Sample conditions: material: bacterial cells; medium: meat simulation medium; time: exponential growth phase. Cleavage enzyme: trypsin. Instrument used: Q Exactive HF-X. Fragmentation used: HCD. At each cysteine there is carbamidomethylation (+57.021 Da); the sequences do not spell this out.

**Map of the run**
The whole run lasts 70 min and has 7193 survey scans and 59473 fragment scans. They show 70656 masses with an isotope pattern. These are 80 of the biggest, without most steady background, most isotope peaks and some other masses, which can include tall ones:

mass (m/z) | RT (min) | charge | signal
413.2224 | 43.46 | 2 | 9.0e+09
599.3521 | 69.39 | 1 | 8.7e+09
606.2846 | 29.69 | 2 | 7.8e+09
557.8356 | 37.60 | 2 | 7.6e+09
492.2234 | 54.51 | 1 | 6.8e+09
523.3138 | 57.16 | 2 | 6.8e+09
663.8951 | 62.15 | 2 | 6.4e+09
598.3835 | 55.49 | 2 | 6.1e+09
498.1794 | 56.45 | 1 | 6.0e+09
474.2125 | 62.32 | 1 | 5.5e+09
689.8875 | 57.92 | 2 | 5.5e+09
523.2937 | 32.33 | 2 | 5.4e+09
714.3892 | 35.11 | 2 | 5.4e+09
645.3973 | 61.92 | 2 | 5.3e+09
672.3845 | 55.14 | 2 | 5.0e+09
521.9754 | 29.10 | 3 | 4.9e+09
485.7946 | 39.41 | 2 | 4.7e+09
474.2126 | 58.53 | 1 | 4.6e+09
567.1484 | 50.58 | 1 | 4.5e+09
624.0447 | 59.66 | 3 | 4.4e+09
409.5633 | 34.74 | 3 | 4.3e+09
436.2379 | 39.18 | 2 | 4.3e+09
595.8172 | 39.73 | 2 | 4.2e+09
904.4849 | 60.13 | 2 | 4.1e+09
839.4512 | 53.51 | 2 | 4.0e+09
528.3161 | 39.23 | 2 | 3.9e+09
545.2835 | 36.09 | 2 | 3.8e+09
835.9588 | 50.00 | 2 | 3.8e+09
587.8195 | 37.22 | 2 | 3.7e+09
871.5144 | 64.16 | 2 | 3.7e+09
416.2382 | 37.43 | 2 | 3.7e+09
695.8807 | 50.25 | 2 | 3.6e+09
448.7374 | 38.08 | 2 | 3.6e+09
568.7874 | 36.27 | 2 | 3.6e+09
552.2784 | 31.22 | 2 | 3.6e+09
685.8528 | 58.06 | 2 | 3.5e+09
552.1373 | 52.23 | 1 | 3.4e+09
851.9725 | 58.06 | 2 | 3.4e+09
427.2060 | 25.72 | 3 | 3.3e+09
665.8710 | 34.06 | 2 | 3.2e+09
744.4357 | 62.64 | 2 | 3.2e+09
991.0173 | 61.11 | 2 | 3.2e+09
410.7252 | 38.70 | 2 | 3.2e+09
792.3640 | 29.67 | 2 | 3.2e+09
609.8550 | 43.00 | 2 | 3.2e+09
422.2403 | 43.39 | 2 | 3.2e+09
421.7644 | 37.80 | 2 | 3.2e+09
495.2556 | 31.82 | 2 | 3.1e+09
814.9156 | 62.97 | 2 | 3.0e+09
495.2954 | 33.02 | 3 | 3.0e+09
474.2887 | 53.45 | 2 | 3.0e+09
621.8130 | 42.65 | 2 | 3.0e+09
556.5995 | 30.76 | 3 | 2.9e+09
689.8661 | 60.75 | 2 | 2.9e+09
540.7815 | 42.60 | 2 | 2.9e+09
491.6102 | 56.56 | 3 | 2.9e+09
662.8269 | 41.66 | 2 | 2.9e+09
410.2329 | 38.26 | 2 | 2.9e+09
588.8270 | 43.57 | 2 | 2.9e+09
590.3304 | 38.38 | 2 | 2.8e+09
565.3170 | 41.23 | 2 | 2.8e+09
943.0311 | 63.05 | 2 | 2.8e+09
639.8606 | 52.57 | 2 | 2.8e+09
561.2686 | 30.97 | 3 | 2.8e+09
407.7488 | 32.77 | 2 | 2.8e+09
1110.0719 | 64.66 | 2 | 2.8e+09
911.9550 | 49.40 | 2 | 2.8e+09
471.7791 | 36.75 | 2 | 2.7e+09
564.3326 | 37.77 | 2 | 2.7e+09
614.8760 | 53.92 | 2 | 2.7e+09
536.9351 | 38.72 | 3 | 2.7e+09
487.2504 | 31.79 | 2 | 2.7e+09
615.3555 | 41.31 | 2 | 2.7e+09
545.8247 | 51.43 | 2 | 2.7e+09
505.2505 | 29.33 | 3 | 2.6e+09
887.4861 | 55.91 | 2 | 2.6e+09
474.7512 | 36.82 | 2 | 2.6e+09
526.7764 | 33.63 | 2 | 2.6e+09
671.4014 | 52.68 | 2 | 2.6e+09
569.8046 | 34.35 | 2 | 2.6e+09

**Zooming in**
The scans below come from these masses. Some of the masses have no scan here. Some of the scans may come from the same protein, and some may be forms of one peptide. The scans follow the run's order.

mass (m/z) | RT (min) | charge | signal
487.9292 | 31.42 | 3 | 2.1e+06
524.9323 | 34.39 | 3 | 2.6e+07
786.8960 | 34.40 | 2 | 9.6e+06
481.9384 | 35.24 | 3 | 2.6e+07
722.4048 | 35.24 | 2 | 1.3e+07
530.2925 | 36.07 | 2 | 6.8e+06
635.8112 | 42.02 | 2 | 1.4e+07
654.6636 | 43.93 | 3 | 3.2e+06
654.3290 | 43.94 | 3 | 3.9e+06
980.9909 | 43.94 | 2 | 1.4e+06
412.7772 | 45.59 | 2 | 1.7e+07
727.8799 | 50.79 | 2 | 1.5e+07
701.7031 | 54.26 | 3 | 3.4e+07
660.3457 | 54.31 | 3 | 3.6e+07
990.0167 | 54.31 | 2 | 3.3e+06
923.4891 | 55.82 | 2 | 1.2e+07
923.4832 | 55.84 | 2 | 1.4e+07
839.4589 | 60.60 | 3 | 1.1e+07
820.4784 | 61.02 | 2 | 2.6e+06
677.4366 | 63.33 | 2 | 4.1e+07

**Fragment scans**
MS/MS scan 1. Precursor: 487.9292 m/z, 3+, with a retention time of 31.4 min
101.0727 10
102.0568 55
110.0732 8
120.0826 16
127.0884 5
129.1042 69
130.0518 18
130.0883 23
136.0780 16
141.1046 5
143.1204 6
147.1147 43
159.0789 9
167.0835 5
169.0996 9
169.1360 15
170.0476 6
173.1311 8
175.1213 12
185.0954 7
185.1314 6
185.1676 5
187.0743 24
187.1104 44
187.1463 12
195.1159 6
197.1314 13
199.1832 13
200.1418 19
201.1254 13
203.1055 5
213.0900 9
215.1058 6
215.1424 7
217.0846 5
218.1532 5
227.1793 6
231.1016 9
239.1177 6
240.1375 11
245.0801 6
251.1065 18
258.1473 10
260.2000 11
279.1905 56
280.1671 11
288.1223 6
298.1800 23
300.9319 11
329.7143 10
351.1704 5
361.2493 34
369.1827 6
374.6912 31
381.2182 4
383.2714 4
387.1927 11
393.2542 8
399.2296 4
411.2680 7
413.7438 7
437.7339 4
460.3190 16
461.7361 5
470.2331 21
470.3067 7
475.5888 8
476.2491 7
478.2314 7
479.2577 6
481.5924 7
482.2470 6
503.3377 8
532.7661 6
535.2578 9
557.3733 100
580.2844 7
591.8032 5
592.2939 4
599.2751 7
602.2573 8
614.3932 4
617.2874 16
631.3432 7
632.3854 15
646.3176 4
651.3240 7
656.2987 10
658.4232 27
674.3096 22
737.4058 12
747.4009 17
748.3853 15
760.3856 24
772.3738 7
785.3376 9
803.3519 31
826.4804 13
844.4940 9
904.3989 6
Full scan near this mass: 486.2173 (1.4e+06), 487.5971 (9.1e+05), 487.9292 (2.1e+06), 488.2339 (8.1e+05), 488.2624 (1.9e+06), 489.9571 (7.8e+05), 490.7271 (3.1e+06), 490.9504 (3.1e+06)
Candidate: not identified

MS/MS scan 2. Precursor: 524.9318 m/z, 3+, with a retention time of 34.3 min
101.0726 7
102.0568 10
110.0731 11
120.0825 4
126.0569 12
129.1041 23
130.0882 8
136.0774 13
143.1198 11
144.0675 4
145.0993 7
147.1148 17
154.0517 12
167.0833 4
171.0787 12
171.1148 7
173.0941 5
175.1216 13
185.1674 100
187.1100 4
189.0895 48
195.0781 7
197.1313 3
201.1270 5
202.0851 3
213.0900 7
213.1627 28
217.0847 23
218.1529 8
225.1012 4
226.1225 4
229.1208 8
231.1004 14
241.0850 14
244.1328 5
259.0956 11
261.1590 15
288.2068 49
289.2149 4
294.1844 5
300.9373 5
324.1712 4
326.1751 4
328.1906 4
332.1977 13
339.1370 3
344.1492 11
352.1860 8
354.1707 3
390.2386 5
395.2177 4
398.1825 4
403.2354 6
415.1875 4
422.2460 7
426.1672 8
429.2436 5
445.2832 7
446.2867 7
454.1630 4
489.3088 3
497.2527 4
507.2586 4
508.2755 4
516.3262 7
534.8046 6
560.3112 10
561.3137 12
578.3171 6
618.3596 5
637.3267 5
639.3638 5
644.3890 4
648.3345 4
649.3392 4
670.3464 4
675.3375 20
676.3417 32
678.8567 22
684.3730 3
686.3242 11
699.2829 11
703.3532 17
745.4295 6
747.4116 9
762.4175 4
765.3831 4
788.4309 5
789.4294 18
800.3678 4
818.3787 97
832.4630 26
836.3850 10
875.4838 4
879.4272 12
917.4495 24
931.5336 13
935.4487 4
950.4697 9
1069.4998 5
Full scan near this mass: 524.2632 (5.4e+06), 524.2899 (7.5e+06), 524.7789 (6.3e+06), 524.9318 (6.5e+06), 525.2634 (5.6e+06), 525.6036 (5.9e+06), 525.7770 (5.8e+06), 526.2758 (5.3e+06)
Candidate: SESNSHVSTQLDLR
Confidence: very high, 99%
Protein: Endonuclease MutS2 (mutS2, A0A7Z8CYL2)
Fragment matches:
imm(Q) 101.07
imm(E) 102.06
imm(H) 110.07
y1 175.12
a2 189.09
b2 217.08
y2 288.21
SHV internal 324.17
y3 403.24
y4 516.33
y9(2+) 534.80
y10(2+) 578.32
y12-NH3(2+) 670.35
y12(2+) 678.86
y6 745.43
y7 832.46
y8 931.53
Probably mixed in: EEIDDLANK, 2+, precursor 523.76. Ions: y1 147.11, b2 259.10, y2 261.16, y3 332.20, y4 445.28, y5 560.31, y6 675.34, y7 788.43

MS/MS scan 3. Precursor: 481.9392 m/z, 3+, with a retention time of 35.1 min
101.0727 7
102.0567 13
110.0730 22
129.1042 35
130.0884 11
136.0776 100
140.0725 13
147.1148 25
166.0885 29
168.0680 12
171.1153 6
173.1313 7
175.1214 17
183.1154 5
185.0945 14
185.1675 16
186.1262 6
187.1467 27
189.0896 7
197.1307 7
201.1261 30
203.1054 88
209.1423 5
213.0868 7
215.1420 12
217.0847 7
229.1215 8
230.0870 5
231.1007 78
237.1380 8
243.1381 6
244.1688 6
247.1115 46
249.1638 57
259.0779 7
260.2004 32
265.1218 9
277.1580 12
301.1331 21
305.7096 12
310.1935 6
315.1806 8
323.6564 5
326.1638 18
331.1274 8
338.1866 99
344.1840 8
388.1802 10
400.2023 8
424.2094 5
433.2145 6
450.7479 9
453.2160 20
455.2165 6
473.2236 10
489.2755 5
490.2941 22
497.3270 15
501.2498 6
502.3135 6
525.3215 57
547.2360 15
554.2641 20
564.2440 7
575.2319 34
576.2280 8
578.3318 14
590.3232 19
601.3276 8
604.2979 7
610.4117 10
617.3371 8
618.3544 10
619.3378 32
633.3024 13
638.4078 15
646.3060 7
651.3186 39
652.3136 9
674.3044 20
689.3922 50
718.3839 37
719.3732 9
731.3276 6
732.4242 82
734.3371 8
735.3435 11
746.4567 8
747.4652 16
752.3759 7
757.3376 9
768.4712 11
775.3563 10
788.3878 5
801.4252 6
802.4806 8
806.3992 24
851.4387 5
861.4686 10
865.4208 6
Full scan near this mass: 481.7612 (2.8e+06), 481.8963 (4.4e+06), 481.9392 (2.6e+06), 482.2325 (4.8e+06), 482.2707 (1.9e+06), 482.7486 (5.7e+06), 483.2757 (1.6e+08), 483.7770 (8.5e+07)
Candidate: GTRPLISETNDIK
Confidence: high, 90%
Protein: Endonuclease MutS2 (mutS2, A0A7Z8CYL2)
Fragment matches:
imm(E) 102.06
y1-H2O 129.10
y1-NH3 130.09
y1 147.11
y2 260.20
b3 315.18
y4 489.28
a5 497.33
b5 525.32
y5 590.32
a6 610.41
b6 638.41
y6 719.37
y7-H2O 788.39
y7 806.40
Probably mixed in: TEIETELK, 2+, precursor 481.76. Ions: b2 231.10, b3 344.18, y4 490.29, y5 619.34, y6 732.42, y7 861.47

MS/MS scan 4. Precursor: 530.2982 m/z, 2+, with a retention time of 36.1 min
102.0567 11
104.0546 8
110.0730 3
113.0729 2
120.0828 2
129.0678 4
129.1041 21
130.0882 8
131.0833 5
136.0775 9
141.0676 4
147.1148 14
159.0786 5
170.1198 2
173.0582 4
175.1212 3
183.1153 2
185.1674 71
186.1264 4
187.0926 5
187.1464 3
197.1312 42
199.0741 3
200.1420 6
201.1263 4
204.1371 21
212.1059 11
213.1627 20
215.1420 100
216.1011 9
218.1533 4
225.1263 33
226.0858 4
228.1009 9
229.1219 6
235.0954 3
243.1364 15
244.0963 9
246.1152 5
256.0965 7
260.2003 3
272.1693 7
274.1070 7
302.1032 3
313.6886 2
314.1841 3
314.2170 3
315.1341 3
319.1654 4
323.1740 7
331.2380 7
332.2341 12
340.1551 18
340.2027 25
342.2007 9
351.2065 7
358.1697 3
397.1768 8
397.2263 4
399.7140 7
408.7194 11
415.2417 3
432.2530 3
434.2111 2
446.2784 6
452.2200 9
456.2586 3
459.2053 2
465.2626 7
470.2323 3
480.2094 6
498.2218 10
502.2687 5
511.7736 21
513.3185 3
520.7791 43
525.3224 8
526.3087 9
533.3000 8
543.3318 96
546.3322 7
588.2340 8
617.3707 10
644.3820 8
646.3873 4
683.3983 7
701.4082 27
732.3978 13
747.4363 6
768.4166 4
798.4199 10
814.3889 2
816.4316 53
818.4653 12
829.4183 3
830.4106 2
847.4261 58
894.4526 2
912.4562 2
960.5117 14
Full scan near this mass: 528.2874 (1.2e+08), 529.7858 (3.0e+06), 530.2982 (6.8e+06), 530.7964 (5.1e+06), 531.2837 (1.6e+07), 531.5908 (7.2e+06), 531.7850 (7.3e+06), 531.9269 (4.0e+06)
Candidate: VLDDASQALK
Confidence: high, 90%
Protein: Endonuclease MutS2 (mutS2, A0A7Z8CYL2)
Fragment matches:
y1-H2O 129.10
y1-NH3 130.09
y1 147.11
a2 185.17
b2 213.16
y2 260.20
y3 331.24
y5 546.33
y6 617.37
y7 732.40
y8-H2O 829.42
y8 847.43
y9 960.51
Probably mixed in: NEATITLDGK, 2+, precursor 531.28. Ions: y2 204.14, b2 244.10, b3 315.13, y3 319.17, y4 432.25, y5 533.30, y6 646.39, y7 747.44

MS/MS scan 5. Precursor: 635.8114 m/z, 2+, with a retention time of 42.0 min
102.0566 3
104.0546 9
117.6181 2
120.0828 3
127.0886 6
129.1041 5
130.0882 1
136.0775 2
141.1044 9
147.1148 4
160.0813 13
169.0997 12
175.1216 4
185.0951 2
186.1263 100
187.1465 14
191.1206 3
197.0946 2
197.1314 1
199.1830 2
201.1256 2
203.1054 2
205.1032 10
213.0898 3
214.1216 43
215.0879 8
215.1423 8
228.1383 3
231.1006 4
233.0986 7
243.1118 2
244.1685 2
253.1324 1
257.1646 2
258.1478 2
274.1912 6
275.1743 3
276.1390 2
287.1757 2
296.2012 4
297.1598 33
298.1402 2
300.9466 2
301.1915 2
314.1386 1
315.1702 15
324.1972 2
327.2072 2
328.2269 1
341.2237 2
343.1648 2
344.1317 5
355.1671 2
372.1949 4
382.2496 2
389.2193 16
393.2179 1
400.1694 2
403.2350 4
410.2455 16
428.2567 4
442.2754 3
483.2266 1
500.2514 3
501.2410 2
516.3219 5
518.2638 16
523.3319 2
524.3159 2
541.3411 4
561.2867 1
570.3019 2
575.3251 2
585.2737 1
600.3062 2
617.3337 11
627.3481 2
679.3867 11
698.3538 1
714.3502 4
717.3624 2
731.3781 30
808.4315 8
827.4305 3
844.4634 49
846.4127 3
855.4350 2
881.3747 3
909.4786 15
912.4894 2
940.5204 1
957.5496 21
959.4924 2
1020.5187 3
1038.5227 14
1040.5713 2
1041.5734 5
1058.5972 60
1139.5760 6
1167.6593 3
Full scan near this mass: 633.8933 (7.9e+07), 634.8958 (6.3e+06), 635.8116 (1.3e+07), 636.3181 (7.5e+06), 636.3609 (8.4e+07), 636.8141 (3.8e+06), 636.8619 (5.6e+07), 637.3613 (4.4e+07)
Candidate: MTETEYLEVR
Confidence: very high, 99%
Protein: Endonuclease MutS2 (mutS2, A0A7Z8CYL2)
Fragment matches:
imm(E) 102.06
imm(M) 104.05
imm(Y) 136.08
y1 175.12
a2 205.10
b2-H2O 215.09
b2 233.10
y2-NH3 257.16
y2 274.19
b3-H2O 344.13
y3 403.24
y4 516.32
y9-H2O(2+) 561.29
y5 679.39
y6 808.43
y7 909.48
y8-H2O 1020.52
y8 1038.52
y9 1139.58
Probably mixed in: NVTILNVENQK, 2+, precursor 636.36. Ions: y1 147.11, b2 214.12, y2 275.17, b3 315.17, y3 389.22, b4 428.26, y4 518.26, b5 541.34, y5 617.33, y6 731.38, y7 844.46, y8 957.55, y9 1058.60

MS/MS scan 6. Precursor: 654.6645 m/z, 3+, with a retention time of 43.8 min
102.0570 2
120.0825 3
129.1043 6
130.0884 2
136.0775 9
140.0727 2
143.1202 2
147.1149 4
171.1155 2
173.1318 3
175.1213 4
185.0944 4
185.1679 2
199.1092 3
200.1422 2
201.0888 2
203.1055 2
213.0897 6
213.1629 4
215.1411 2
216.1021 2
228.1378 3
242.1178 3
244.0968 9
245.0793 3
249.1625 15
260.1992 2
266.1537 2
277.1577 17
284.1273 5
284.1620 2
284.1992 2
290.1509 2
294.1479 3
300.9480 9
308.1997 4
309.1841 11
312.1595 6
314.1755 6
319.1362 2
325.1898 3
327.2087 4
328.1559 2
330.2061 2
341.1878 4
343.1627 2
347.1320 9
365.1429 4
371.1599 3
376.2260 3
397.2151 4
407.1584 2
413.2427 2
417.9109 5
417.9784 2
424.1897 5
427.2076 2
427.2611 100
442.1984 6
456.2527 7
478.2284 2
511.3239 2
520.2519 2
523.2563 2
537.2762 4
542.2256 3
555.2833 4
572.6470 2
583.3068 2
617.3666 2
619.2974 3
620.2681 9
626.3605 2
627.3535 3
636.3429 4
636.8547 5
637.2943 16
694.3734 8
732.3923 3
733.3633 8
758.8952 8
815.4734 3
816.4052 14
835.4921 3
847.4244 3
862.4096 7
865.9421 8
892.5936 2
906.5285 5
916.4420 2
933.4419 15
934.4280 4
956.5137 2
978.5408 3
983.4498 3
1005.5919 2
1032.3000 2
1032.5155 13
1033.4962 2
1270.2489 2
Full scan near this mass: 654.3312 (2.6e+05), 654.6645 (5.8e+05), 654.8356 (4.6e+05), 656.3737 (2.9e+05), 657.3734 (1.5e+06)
Candidate: ETVDEDGRVLDDASQALK selected as M+1
Confidence: very high, 99%
Protein: Endonuclease MutS2 (mutS2, A0A7Z8CYL2)
Fragment matches:
a1 102.06
y1-H2O 129.10
y1-NH3 130.09
y1 147.11
a2 203.11
b2-H2O 213.09
y2 260.20
y6(2+) 309.18
b3-H2O 312.16
y6 617.37
y12(2+) 636.85
y13(2+) 694.37
y7 732.39
y14(2+) 758.90
y15(2+) 816.41
y8 847.42
y16(2+) 865.94
b9-H2O 983.45

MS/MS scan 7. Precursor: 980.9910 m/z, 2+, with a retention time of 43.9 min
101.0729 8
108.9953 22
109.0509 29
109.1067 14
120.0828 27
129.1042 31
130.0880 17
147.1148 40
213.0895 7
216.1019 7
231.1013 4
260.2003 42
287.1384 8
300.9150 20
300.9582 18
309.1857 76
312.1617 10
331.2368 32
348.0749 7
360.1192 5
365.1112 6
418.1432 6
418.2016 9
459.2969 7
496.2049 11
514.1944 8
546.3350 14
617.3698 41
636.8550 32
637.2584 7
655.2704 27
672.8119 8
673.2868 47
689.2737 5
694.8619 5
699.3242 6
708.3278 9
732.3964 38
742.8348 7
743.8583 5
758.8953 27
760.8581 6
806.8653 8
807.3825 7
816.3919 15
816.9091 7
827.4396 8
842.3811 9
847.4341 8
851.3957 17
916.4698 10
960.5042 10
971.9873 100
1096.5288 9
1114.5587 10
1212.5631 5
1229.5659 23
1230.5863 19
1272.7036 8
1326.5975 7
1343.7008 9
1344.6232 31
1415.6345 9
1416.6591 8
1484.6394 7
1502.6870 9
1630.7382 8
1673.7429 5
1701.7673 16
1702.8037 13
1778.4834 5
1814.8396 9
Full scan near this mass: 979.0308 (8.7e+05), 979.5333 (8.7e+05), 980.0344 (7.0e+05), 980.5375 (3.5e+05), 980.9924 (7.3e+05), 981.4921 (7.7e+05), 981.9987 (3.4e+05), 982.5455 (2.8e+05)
Relative to scan 4, this peptide measures about 901.39 Da heavier. The peaks in common include that scan's y1, y2, y3, y5, y6, y7, y8 and y9. Moved by the same mass: scan 4's b2 to 1114.56 (b10 here).
Candidate: ETVDEDGRVLDDASQALK
Confidence: very high, 99%
Protein: Endonuclease MutS2 (mutS2, A0A7Z8CYL2)
Fragment matches:
imm(Q) 101.07
y1-H2O 129.10
y1-NH3 130.09
y1 147.11
b2-H2O 213.09
SQ internal 216.10
b2 231.10
y2 260.20
ASQ internal 287.14
b3-H2O 312.16
y3 331.24
y4 459.30
y5 546.34
y6 617.37
y12(2+) 636.86
b12(2+) 672.81
b6 689.27
b13-H2O(2+) 699.32
b13(2+) 708.33
y7 732.40
b14-H2O(2+) 742.83
y14(2+) 758.90
b15-H2O(2+) 806.87
y15(2+) 816.39
b16-H2O(2+) 842.38
y8 847.43
b16(2+) 851.40
y17(2+) 916.47
y9 960.50
prec-H2O(2+) 971.99
b10-H2O 1096.53
b10 1114.56
b11-NH3 1212.56
b11 1229.57
y12 1272.70
b12-H2O 1326.60
b12 1344.62
b13 1415.63
b14-H2O 1484.64
b14 1502.69
b15 1630.74
b16 1701.77
b17 1814.84

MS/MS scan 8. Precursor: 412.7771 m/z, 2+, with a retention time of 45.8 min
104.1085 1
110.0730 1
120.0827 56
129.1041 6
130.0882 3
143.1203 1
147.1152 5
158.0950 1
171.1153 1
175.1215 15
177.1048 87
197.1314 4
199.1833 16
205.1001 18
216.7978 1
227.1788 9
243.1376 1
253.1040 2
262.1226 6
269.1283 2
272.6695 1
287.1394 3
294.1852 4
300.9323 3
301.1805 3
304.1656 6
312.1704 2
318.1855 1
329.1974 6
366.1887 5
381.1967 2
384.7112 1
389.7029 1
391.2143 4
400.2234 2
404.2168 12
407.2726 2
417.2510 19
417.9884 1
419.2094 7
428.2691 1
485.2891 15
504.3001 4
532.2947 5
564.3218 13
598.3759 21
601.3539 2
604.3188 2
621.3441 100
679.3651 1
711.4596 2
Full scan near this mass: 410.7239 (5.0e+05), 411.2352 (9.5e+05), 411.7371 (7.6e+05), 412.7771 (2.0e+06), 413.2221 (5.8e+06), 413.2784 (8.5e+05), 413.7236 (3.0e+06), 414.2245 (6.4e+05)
Candidate: LLIGVPGR
Confidence: very high, 99%
Protein: Endonuclease MutS2 (mutS2, A0A7Z8CYL2)
Fragment matches:
y1-NH3 158.10
y1 175.12
a2 199.18
b2 227.18
y3-NH3 312.17
y3 329.20
y4 428.27
y5 485.29
y6 598.38
y7 711.46
Probably mixed in: GFGFIER, 2+, precursor 413.22. Ions: b2 205.10, b3 262.12, y2 304.17, y3 417.25, y4 564.32, y5 621.34

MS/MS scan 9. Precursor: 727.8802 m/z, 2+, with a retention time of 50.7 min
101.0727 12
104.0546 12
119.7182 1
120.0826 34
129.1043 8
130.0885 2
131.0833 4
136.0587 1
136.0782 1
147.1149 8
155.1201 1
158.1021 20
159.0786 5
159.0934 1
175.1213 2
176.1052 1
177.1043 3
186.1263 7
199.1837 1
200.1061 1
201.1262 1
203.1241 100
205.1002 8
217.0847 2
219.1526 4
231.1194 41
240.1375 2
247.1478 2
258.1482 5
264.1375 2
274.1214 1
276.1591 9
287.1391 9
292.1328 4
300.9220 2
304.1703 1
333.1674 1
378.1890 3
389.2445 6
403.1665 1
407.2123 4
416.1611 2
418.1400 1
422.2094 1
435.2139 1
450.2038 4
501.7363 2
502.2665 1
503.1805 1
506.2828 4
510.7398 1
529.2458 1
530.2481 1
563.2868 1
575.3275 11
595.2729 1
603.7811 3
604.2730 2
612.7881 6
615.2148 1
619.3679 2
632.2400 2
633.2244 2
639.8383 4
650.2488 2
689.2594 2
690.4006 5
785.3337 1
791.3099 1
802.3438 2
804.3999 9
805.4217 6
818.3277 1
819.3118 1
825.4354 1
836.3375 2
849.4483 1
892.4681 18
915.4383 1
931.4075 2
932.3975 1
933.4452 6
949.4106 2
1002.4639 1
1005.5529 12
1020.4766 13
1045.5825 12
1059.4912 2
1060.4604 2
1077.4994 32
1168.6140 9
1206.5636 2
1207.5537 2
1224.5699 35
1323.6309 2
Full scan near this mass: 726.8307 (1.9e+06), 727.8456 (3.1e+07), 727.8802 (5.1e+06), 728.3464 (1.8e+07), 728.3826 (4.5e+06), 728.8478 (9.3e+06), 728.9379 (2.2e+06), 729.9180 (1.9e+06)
Candidate: SAQYLSDAIVTMR
Confidence: very high, 99%
Protein: Endonuclease MutS2 (mutS2, A0A7Z8CYL2)
Fragment matches:
imm(Q) 101.07
imm(M) 104.05
a2 131.08
imm(Y) 136.08
b2 159.08
y1 175.12
b3 287.14
y3 407.21
a4 422.21
b4 450.20
y4 506.28
b5 563.29
y5 619.37
y11-H2O(2+) 639.84
y6 690.40
y8 892.47
y9 1005.55
y10 1168.61
Probably mixed in: MVFGSENDWIEK, 2+, precursor 727.85. Ions: y1 147.11, b2 231.12, y2 276.16, b3 378.19, y3 389.24, b4 435.21, y4 575.33, y6 804.40, y7 933.45, y8 1020.48, y9 1077.50, y10 1224.57, y11 1323.63

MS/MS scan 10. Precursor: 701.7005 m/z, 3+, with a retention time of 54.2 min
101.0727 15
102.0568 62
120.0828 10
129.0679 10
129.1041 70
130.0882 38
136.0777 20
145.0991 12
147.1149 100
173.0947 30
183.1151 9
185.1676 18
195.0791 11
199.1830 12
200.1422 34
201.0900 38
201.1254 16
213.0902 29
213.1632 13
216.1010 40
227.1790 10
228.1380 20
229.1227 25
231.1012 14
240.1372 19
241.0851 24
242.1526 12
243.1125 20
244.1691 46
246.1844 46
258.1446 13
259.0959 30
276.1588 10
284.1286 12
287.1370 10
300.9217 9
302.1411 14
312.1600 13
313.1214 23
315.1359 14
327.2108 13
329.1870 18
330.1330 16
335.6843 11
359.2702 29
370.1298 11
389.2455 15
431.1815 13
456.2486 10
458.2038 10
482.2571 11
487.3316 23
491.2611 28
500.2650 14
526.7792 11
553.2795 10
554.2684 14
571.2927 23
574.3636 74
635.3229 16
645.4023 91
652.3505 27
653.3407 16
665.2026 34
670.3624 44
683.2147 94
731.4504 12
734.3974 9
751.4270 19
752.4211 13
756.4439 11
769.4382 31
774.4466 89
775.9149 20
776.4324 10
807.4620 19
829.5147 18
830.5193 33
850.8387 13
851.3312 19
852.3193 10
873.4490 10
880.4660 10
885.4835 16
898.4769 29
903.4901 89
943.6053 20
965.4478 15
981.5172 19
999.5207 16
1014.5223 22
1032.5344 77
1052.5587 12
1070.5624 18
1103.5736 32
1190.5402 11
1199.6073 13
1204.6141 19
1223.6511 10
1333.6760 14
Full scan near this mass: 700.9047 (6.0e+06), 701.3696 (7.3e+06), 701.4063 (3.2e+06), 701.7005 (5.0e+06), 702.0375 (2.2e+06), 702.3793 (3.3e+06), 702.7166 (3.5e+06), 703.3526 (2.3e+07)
Candidate: EKANQVVETAEEEASQIVK selected as M+1
Confidence: very high, 99%
Protein: Endonuclease MutS2 (mutS2, A0A7Z8CYL2)
Fragment matches:
imm(Q) 101.07
a1 102.06
y1-H2O 129.10
y1-NH3 130.09
TA-CO internal 145.10
y1 147.11
TA internal 173.09
IV-CO internal 185.17
KA internal 200.14
AE internal 201.09
VE-CO internal 201.13
ET-H2O internal 213.09
IV internal 213.16
SQ internal 216.10
QV internal 228.14
VE internal 229.12
ET internal 231.10
b2-H2O 240.14
EE-H2O internal 241.09
QI internal 242.15
NQ internal 243.11
y4(2+) 244.17
y2 246.18
EE internal 259.10
ETA-H2O internal 284.13
ASQ internal 287.14
ETA internal 302.14
b3-NH3 312.16
b3 329.19
AEE internal 330.13
b6(2+) 335.68
y3 359.27
ETAE internal 431.18
QVVE internal 456.25
y4 487.33
b9-H2O(2+) 491.26
b9(2+) 500.27
b10-H2O(2+) 526.78
b5-H2O 553.28
b5-NH3 554.27
b5 571.29
y5 574.36
y6 645.40
b6-H2O 652.35
b6-NH3 653.34
b6 670.36
b7-H2O 751.43
b7 769.44
y7 774.45
b8-H2O 880.47
y8-H2O 885.48
b8 898.48
y8 903.49
b9-H2O 981.52
b9 999.52
y9-H2O 1014.52
y9 1032.53
b10-H2O 1052.56
b10 1070.56
y10 1103.57
b11 1199.61
y11 1204.61
y12 1333.68

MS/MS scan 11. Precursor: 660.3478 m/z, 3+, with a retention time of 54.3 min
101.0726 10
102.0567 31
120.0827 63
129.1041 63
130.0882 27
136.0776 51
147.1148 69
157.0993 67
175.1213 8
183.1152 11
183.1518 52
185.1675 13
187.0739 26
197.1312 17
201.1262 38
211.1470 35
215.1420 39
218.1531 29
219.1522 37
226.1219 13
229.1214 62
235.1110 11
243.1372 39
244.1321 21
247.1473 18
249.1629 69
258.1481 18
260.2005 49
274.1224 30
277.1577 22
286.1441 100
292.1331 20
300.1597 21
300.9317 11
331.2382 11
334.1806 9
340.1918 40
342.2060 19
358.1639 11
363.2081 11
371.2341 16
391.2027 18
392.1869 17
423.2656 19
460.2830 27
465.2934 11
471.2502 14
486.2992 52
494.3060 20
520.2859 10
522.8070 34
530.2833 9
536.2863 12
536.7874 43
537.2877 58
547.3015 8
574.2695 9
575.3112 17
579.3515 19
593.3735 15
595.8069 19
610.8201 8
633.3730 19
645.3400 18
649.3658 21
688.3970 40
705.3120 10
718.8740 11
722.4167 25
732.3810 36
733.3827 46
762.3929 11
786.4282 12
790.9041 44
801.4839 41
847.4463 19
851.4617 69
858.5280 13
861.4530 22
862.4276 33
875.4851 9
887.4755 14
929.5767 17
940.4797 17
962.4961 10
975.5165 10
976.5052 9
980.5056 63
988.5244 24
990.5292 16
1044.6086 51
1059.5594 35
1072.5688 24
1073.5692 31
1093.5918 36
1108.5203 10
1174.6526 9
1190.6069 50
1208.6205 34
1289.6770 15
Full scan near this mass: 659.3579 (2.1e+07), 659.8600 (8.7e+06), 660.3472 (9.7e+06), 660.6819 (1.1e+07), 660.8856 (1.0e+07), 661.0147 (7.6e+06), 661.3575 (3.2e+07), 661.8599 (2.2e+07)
Candidate: VGEIGSFVMATTHYPELK
Confidence: very high, 99%
Protein: Endonuclease MutS2 (mutS2, A0A7Z8CYL2)
Fragment matches:
imm(E) 102.06
imm(F) 120.08
a2 129.10
y1-NH3 130.09
imm(Y) 136.08
y1 147.11
b2 157.10
a3 258.15
y2 260.20
GSF-H2O internal 274.12
b3 286.14
GSF internal 292.13
GEI internal 300.16
SFV internal 334.18
PEL internal 340.19
y3-H2O 371.23
GSFV internal 391.20
y4 486.30
y9(2+) 530.28
y10(2+) 595.81
y11(2+) 645.34
y5 649.37
y12(2+) 718.87
y13(2+) 762.39
y6 786.43
y14(2+) 790.90
y15(2+) 847.45
y7 887.48
y17(2+) 940.48
y8 988.52
y9 1059.56
y10 1190.61
y11 1289.68
Probably mixed in: YLDKLIDELAK, 2+, precursor 660.89. Ions: y2 218.15, b2 277.16, y3 331.24, b3 392.19, y4 460.28, b4 520.29, y5 575.31, b5 633.37, y6 688.40, y7 801.48, y8 929.58, b8 990.53, y9 1044.61, b10 1174.65

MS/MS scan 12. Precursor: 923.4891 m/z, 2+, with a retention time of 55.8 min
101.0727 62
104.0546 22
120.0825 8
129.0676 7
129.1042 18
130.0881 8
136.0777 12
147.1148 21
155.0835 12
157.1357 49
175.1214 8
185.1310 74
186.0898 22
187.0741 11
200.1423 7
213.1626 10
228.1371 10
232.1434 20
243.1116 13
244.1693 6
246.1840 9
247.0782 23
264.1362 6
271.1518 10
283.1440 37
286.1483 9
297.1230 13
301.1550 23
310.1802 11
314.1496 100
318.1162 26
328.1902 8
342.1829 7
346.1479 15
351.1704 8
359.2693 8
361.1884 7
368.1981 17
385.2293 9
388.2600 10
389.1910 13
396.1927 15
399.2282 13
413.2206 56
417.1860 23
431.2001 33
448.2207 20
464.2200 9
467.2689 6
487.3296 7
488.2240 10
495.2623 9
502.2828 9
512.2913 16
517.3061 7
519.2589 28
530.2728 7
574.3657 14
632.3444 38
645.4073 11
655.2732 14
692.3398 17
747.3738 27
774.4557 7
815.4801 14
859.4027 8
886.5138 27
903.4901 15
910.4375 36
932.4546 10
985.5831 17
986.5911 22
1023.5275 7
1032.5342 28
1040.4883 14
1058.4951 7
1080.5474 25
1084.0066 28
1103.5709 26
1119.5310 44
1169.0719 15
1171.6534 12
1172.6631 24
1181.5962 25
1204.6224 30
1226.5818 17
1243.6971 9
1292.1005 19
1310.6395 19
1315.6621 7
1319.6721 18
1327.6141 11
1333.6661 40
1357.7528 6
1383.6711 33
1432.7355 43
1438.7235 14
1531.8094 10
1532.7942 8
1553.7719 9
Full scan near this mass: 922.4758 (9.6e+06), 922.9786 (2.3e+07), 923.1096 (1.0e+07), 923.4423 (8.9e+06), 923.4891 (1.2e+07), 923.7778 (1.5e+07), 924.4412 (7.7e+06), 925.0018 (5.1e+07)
Candidate: ANQVVETAEEEASQIVK selected as M+1
Confidence: high, 90%
Protein: Endonuclease MutS2 (mutS2, A0A7Z8CYL2)
Fragment matches:
imm(Q) 101.07
y1-H2O 129.10
y1-NH3 130.09
y1 147.11
b2 186.09
y2 246.18
b3-NH3 297.12
VVE-H2O internal 310.18
b3 314.15
VVE internal 328.19
NQV internal 342.18
y3 359.27
b4-NH3 396.19
b4 413.22
y4 487.33
b5-NH3 495.26
b5 512.29
y5 574.37
y6 645.41
y8 903.49
y9 1032.53
y10 1103.57
y11 1204.62
y12-H2O 1315.66
y12 1333.67
y13 1432.74
y14 1531.81

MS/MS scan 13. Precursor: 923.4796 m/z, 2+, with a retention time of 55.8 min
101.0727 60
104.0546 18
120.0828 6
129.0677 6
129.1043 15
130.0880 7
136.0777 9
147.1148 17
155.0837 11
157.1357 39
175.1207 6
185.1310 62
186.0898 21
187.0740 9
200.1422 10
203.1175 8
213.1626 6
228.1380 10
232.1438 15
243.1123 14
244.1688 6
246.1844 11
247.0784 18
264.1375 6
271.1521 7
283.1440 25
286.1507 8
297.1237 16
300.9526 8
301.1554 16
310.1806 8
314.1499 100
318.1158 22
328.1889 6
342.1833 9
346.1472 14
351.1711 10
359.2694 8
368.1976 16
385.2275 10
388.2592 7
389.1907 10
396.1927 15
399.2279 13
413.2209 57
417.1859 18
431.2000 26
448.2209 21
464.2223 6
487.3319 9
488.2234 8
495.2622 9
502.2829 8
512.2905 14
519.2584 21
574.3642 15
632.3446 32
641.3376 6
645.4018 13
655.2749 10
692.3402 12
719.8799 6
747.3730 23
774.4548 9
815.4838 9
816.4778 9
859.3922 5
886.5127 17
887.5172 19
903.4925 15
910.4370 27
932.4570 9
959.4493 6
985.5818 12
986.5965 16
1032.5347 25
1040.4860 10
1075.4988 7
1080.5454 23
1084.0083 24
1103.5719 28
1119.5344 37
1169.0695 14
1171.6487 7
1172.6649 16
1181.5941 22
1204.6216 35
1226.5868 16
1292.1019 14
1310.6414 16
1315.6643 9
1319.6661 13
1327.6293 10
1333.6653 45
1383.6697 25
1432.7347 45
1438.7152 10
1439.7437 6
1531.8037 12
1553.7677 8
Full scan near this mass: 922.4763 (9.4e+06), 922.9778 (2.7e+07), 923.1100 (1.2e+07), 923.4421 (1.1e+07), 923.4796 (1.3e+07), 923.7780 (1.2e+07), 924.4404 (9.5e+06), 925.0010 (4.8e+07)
Candidate: ANQVVETAEEEASQIVK selected as M+1
Confidence: very high, 99%
Protein: Endonuclease MutS2 (mutS2, A0A7Z8CYL2)
Fragment matches:
imm(Q) 101.07
y1-H2O 129.10
y1-NH3 130.09
y1 147.11
b2 186.09
y2 246.18
b3-NH3 297.12
VVE-H2O internal 310.18
b3 314.15
VVE internal 328.19
NQV internal 342.18
y3 359.27
a4 385.23
b4-NH3 396.19
b4 413.22
y4 487.33
b5-NH3 495.26
b5 512.29
y5 574.36
b6 641.34
y6 645.40
y8 903.49
y9 1032.53
y10 1103.57
y11 1204.62
y12-H2O 1315.66
y12 1333.67
y13 1432.73
y14 1531.80

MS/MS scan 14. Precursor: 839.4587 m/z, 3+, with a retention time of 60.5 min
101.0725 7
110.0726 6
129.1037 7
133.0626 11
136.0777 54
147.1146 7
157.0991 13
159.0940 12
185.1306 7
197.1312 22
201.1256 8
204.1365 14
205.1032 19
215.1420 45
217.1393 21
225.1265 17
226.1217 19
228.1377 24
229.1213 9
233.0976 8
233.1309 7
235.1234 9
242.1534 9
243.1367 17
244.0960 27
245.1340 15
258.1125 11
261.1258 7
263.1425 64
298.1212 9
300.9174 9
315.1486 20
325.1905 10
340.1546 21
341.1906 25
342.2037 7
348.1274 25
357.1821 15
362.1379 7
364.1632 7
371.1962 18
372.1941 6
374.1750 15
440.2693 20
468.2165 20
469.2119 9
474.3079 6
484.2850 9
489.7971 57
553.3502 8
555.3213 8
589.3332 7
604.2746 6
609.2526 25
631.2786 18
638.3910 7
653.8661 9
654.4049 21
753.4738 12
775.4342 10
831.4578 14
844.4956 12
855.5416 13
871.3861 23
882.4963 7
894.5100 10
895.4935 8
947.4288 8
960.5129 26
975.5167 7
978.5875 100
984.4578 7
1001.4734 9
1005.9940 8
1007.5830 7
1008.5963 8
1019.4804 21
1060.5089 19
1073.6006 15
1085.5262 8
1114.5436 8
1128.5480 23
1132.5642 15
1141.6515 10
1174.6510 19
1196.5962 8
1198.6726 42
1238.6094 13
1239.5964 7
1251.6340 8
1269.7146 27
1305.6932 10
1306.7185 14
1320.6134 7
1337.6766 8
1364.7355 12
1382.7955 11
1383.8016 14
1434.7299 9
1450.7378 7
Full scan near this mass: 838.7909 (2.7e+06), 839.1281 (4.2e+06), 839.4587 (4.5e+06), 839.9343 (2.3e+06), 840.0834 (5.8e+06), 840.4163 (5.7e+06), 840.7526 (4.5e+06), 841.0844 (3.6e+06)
Candidate: ELDQYLDAALLAGYPQVTIVHGK selected as M+2
Confidence: very high, 99%
Protein: Endonuclease MutS2 (mutS2, A0A7Z8CYL2)
Fragment matches:
imm(Q) 101.07
imm(H) 110.07
y1-H2O 129.10
imm(Y) 136.08
y1 147.11
y2 204.14
a2 215.14
b2-H2O 225.13
LAG internal 242.15
b2 243.14
DAA internal 258.11
PQV internal 325.19
b3-H2O 340.15
LDQ internal 357.18
LDAA internal 371.20
y4 440.27
b4-H2O 468.22
y9(2+) 489.80
y5 553.35
b5-H2O 631.28
PQVTIV internal 638.39
y6 654.40
y7 753.47
y9 978.59
b9-H2O 1001.47
b9 1019.48
b10-H2O 1114.54
b10 1132.56
y10 1141.65
y11 1198.67
y12 1269.71
y13 1382.80
y13 iso1 1383.80

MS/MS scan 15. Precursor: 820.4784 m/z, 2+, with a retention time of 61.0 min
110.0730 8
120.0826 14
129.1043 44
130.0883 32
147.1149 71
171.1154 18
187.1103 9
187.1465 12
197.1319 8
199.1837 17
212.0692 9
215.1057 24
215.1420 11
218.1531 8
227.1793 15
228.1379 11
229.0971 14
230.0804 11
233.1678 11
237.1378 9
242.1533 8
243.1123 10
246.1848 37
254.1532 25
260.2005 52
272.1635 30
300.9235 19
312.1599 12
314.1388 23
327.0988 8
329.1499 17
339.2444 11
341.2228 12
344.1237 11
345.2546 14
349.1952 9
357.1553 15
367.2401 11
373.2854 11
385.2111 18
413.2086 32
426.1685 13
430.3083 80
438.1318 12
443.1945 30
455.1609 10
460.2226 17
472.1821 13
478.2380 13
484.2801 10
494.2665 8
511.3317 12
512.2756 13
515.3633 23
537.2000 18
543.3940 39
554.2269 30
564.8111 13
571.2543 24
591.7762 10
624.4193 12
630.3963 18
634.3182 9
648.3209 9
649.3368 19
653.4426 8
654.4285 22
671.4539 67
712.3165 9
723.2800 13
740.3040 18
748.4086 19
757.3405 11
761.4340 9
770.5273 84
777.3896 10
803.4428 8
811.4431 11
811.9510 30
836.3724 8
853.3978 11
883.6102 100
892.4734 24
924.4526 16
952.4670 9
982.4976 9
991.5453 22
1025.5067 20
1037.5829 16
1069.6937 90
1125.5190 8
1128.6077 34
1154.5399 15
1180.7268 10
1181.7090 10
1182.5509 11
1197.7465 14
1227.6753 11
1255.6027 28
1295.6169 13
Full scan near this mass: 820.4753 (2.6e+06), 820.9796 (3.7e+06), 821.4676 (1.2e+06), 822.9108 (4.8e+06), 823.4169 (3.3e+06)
Candidate: VDNNQWLVQIGILK
Confidence: high, 90%
Protein: Endonuclease MutS2 (mutS2, A0A7Z8CYL2)
Fragment matches:
y1-H2O 129.10
y1-NH3 130.09
y1 147.11
IG internal 171.12
a2 187.11
IL-CO internal 199.18
b2 215.11
IL internal 227.18
VQ internal 228.14
NN internal 229.10
DN internal 230.08
QI internal 242.15
NQ internal 243.11
y2 260.20
b3 329.15
LVQ internal 341.22
DNN internal 344.12
NNQ internal 357.16
y3 373.29
b4-NH3 426.17
y4 430.31
b4 443.19
DNNQ internal 472.18
y5 543.39
b5-NH3 554.23
b5 571.25
y6-NH3 654.43
y6 671.45
b6-NH3 740.30
b6 757.34
y7 770.53
b7-NH3 853.40
y8 883.61
b8-NH3 952.47
y9 1069.69
y10-NH3 1180.73
y10 1197.75

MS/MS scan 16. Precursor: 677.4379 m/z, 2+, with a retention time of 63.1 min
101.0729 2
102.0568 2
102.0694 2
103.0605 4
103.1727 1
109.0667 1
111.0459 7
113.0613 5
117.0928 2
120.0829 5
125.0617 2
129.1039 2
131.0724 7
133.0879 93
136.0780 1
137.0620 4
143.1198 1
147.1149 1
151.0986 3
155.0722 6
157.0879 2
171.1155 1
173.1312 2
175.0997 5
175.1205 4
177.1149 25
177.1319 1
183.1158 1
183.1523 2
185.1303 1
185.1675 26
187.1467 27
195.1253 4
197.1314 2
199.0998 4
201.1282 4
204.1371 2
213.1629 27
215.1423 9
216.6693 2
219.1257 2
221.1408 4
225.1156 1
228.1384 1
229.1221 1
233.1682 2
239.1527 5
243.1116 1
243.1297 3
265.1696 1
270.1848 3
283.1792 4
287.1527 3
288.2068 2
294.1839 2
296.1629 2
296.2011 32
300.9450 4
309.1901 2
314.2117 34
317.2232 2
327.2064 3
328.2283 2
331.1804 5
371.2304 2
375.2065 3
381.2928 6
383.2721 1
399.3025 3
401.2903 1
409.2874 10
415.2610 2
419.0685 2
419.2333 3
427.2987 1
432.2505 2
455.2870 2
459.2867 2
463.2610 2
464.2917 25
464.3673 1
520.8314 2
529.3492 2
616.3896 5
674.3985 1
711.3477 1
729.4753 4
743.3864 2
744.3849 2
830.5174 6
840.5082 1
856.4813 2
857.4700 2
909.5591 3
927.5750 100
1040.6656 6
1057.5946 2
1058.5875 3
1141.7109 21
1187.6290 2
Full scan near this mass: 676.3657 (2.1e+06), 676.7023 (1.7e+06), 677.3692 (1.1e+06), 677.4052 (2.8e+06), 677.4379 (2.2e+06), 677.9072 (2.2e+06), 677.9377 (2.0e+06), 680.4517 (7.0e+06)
Candidate: LVTLPTLSQLIR
Confidence: very high, 99%
Protein: Endonuclease MutS2 (mutS2, A0A7Z8CYL2)
Fragment matches:
imm(Q) 101.07
VT-CO internal 173.13
y1 175.12
VT-H2O internal 183.12
a2 185.17
TL-CO internal 187.15
TL-H2O internal 197.13
VT internal 201.13
b2 213.16
TL internal 215.14
y2 288.21
b3-H2O 296.20
b3 314.21
a4 399.30
y3 401.29
b4-H2O 409.29
b4 427.30
y8-H2O(2+) 455.29
y8(2+) 464.29
y9(2+) 520.83
y4 529.35
y5 616.39
y6 729.48
y7 830.52
y8-H2O 909.56
y8 927.58
y9 1040.67
y10 1141.71

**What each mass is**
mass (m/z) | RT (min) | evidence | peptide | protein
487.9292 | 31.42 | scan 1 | unassigned | -
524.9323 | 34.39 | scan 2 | SESNSHVSTQLDLR | mutS2
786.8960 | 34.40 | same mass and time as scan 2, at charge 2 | SESNSHVSTQLDLR | mutS2
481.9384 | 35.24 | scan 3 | GTRPLISETNDIK | mutS2
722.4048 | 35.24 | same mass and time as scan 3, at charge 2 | GTRPLISETNDIK | mutS2
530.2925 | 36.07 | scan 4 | VLDDASQALK | mutS2
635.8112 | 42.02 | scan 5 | MTETEYLEVR | mutS2
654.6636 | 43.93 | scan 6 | ETVDEDGRVLDDASQALK selected as M+1 | mutS2
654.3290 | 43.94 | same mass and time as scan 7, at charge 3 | ETVDEDGRVLDDASQALK | mutS2
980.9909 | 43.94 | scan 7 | ETVDEDGRVLDDASQALK | mutS2
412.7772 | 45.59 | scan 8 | LLIGVPGR | mutS2
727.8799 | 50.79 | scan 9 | SAQYLSDAIVTMR | mutS2
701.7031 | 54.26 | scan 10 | EKANQVVETAEEEASQIVK selected as M+1 | mutS2
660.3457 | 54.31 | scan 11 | VGEIGSFVMATTHYPELK | mutS2
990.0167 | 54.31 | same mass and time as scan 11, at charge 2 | VGEIGSFVMATTHYPELK | mutS2
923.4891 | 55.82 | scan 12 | ANQVVETAEEEASQIVK selected as M+1 | mutS2
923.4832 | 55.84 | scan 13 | ANQVVETAEEEASQIVK selected as M+1 | mutS2
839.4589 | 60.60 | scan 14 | ELDQYLDAALLAGYPQVTIVHGK selected as M+2 | mutS2
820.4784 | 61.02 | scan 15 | VDNNQWLVQIGILK | mutS2
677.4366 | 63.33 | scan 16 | LVTLPTLSQLIR | mutS2

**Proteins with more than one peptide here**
- Scans 2, 3, 4, 5, 6, 7, 8, 9, 10, 11, 12, 13, 14, 15 and 16: 13 peptides of Endonuclease MutS2 (mutS2, A0A7Z8CYL2). These scans cover residues 126-155, 180-192, 290-302, 436-453, 480-487, 531-540, 573-591, 663-676, 703-716 and 726-748 of its 788 residues.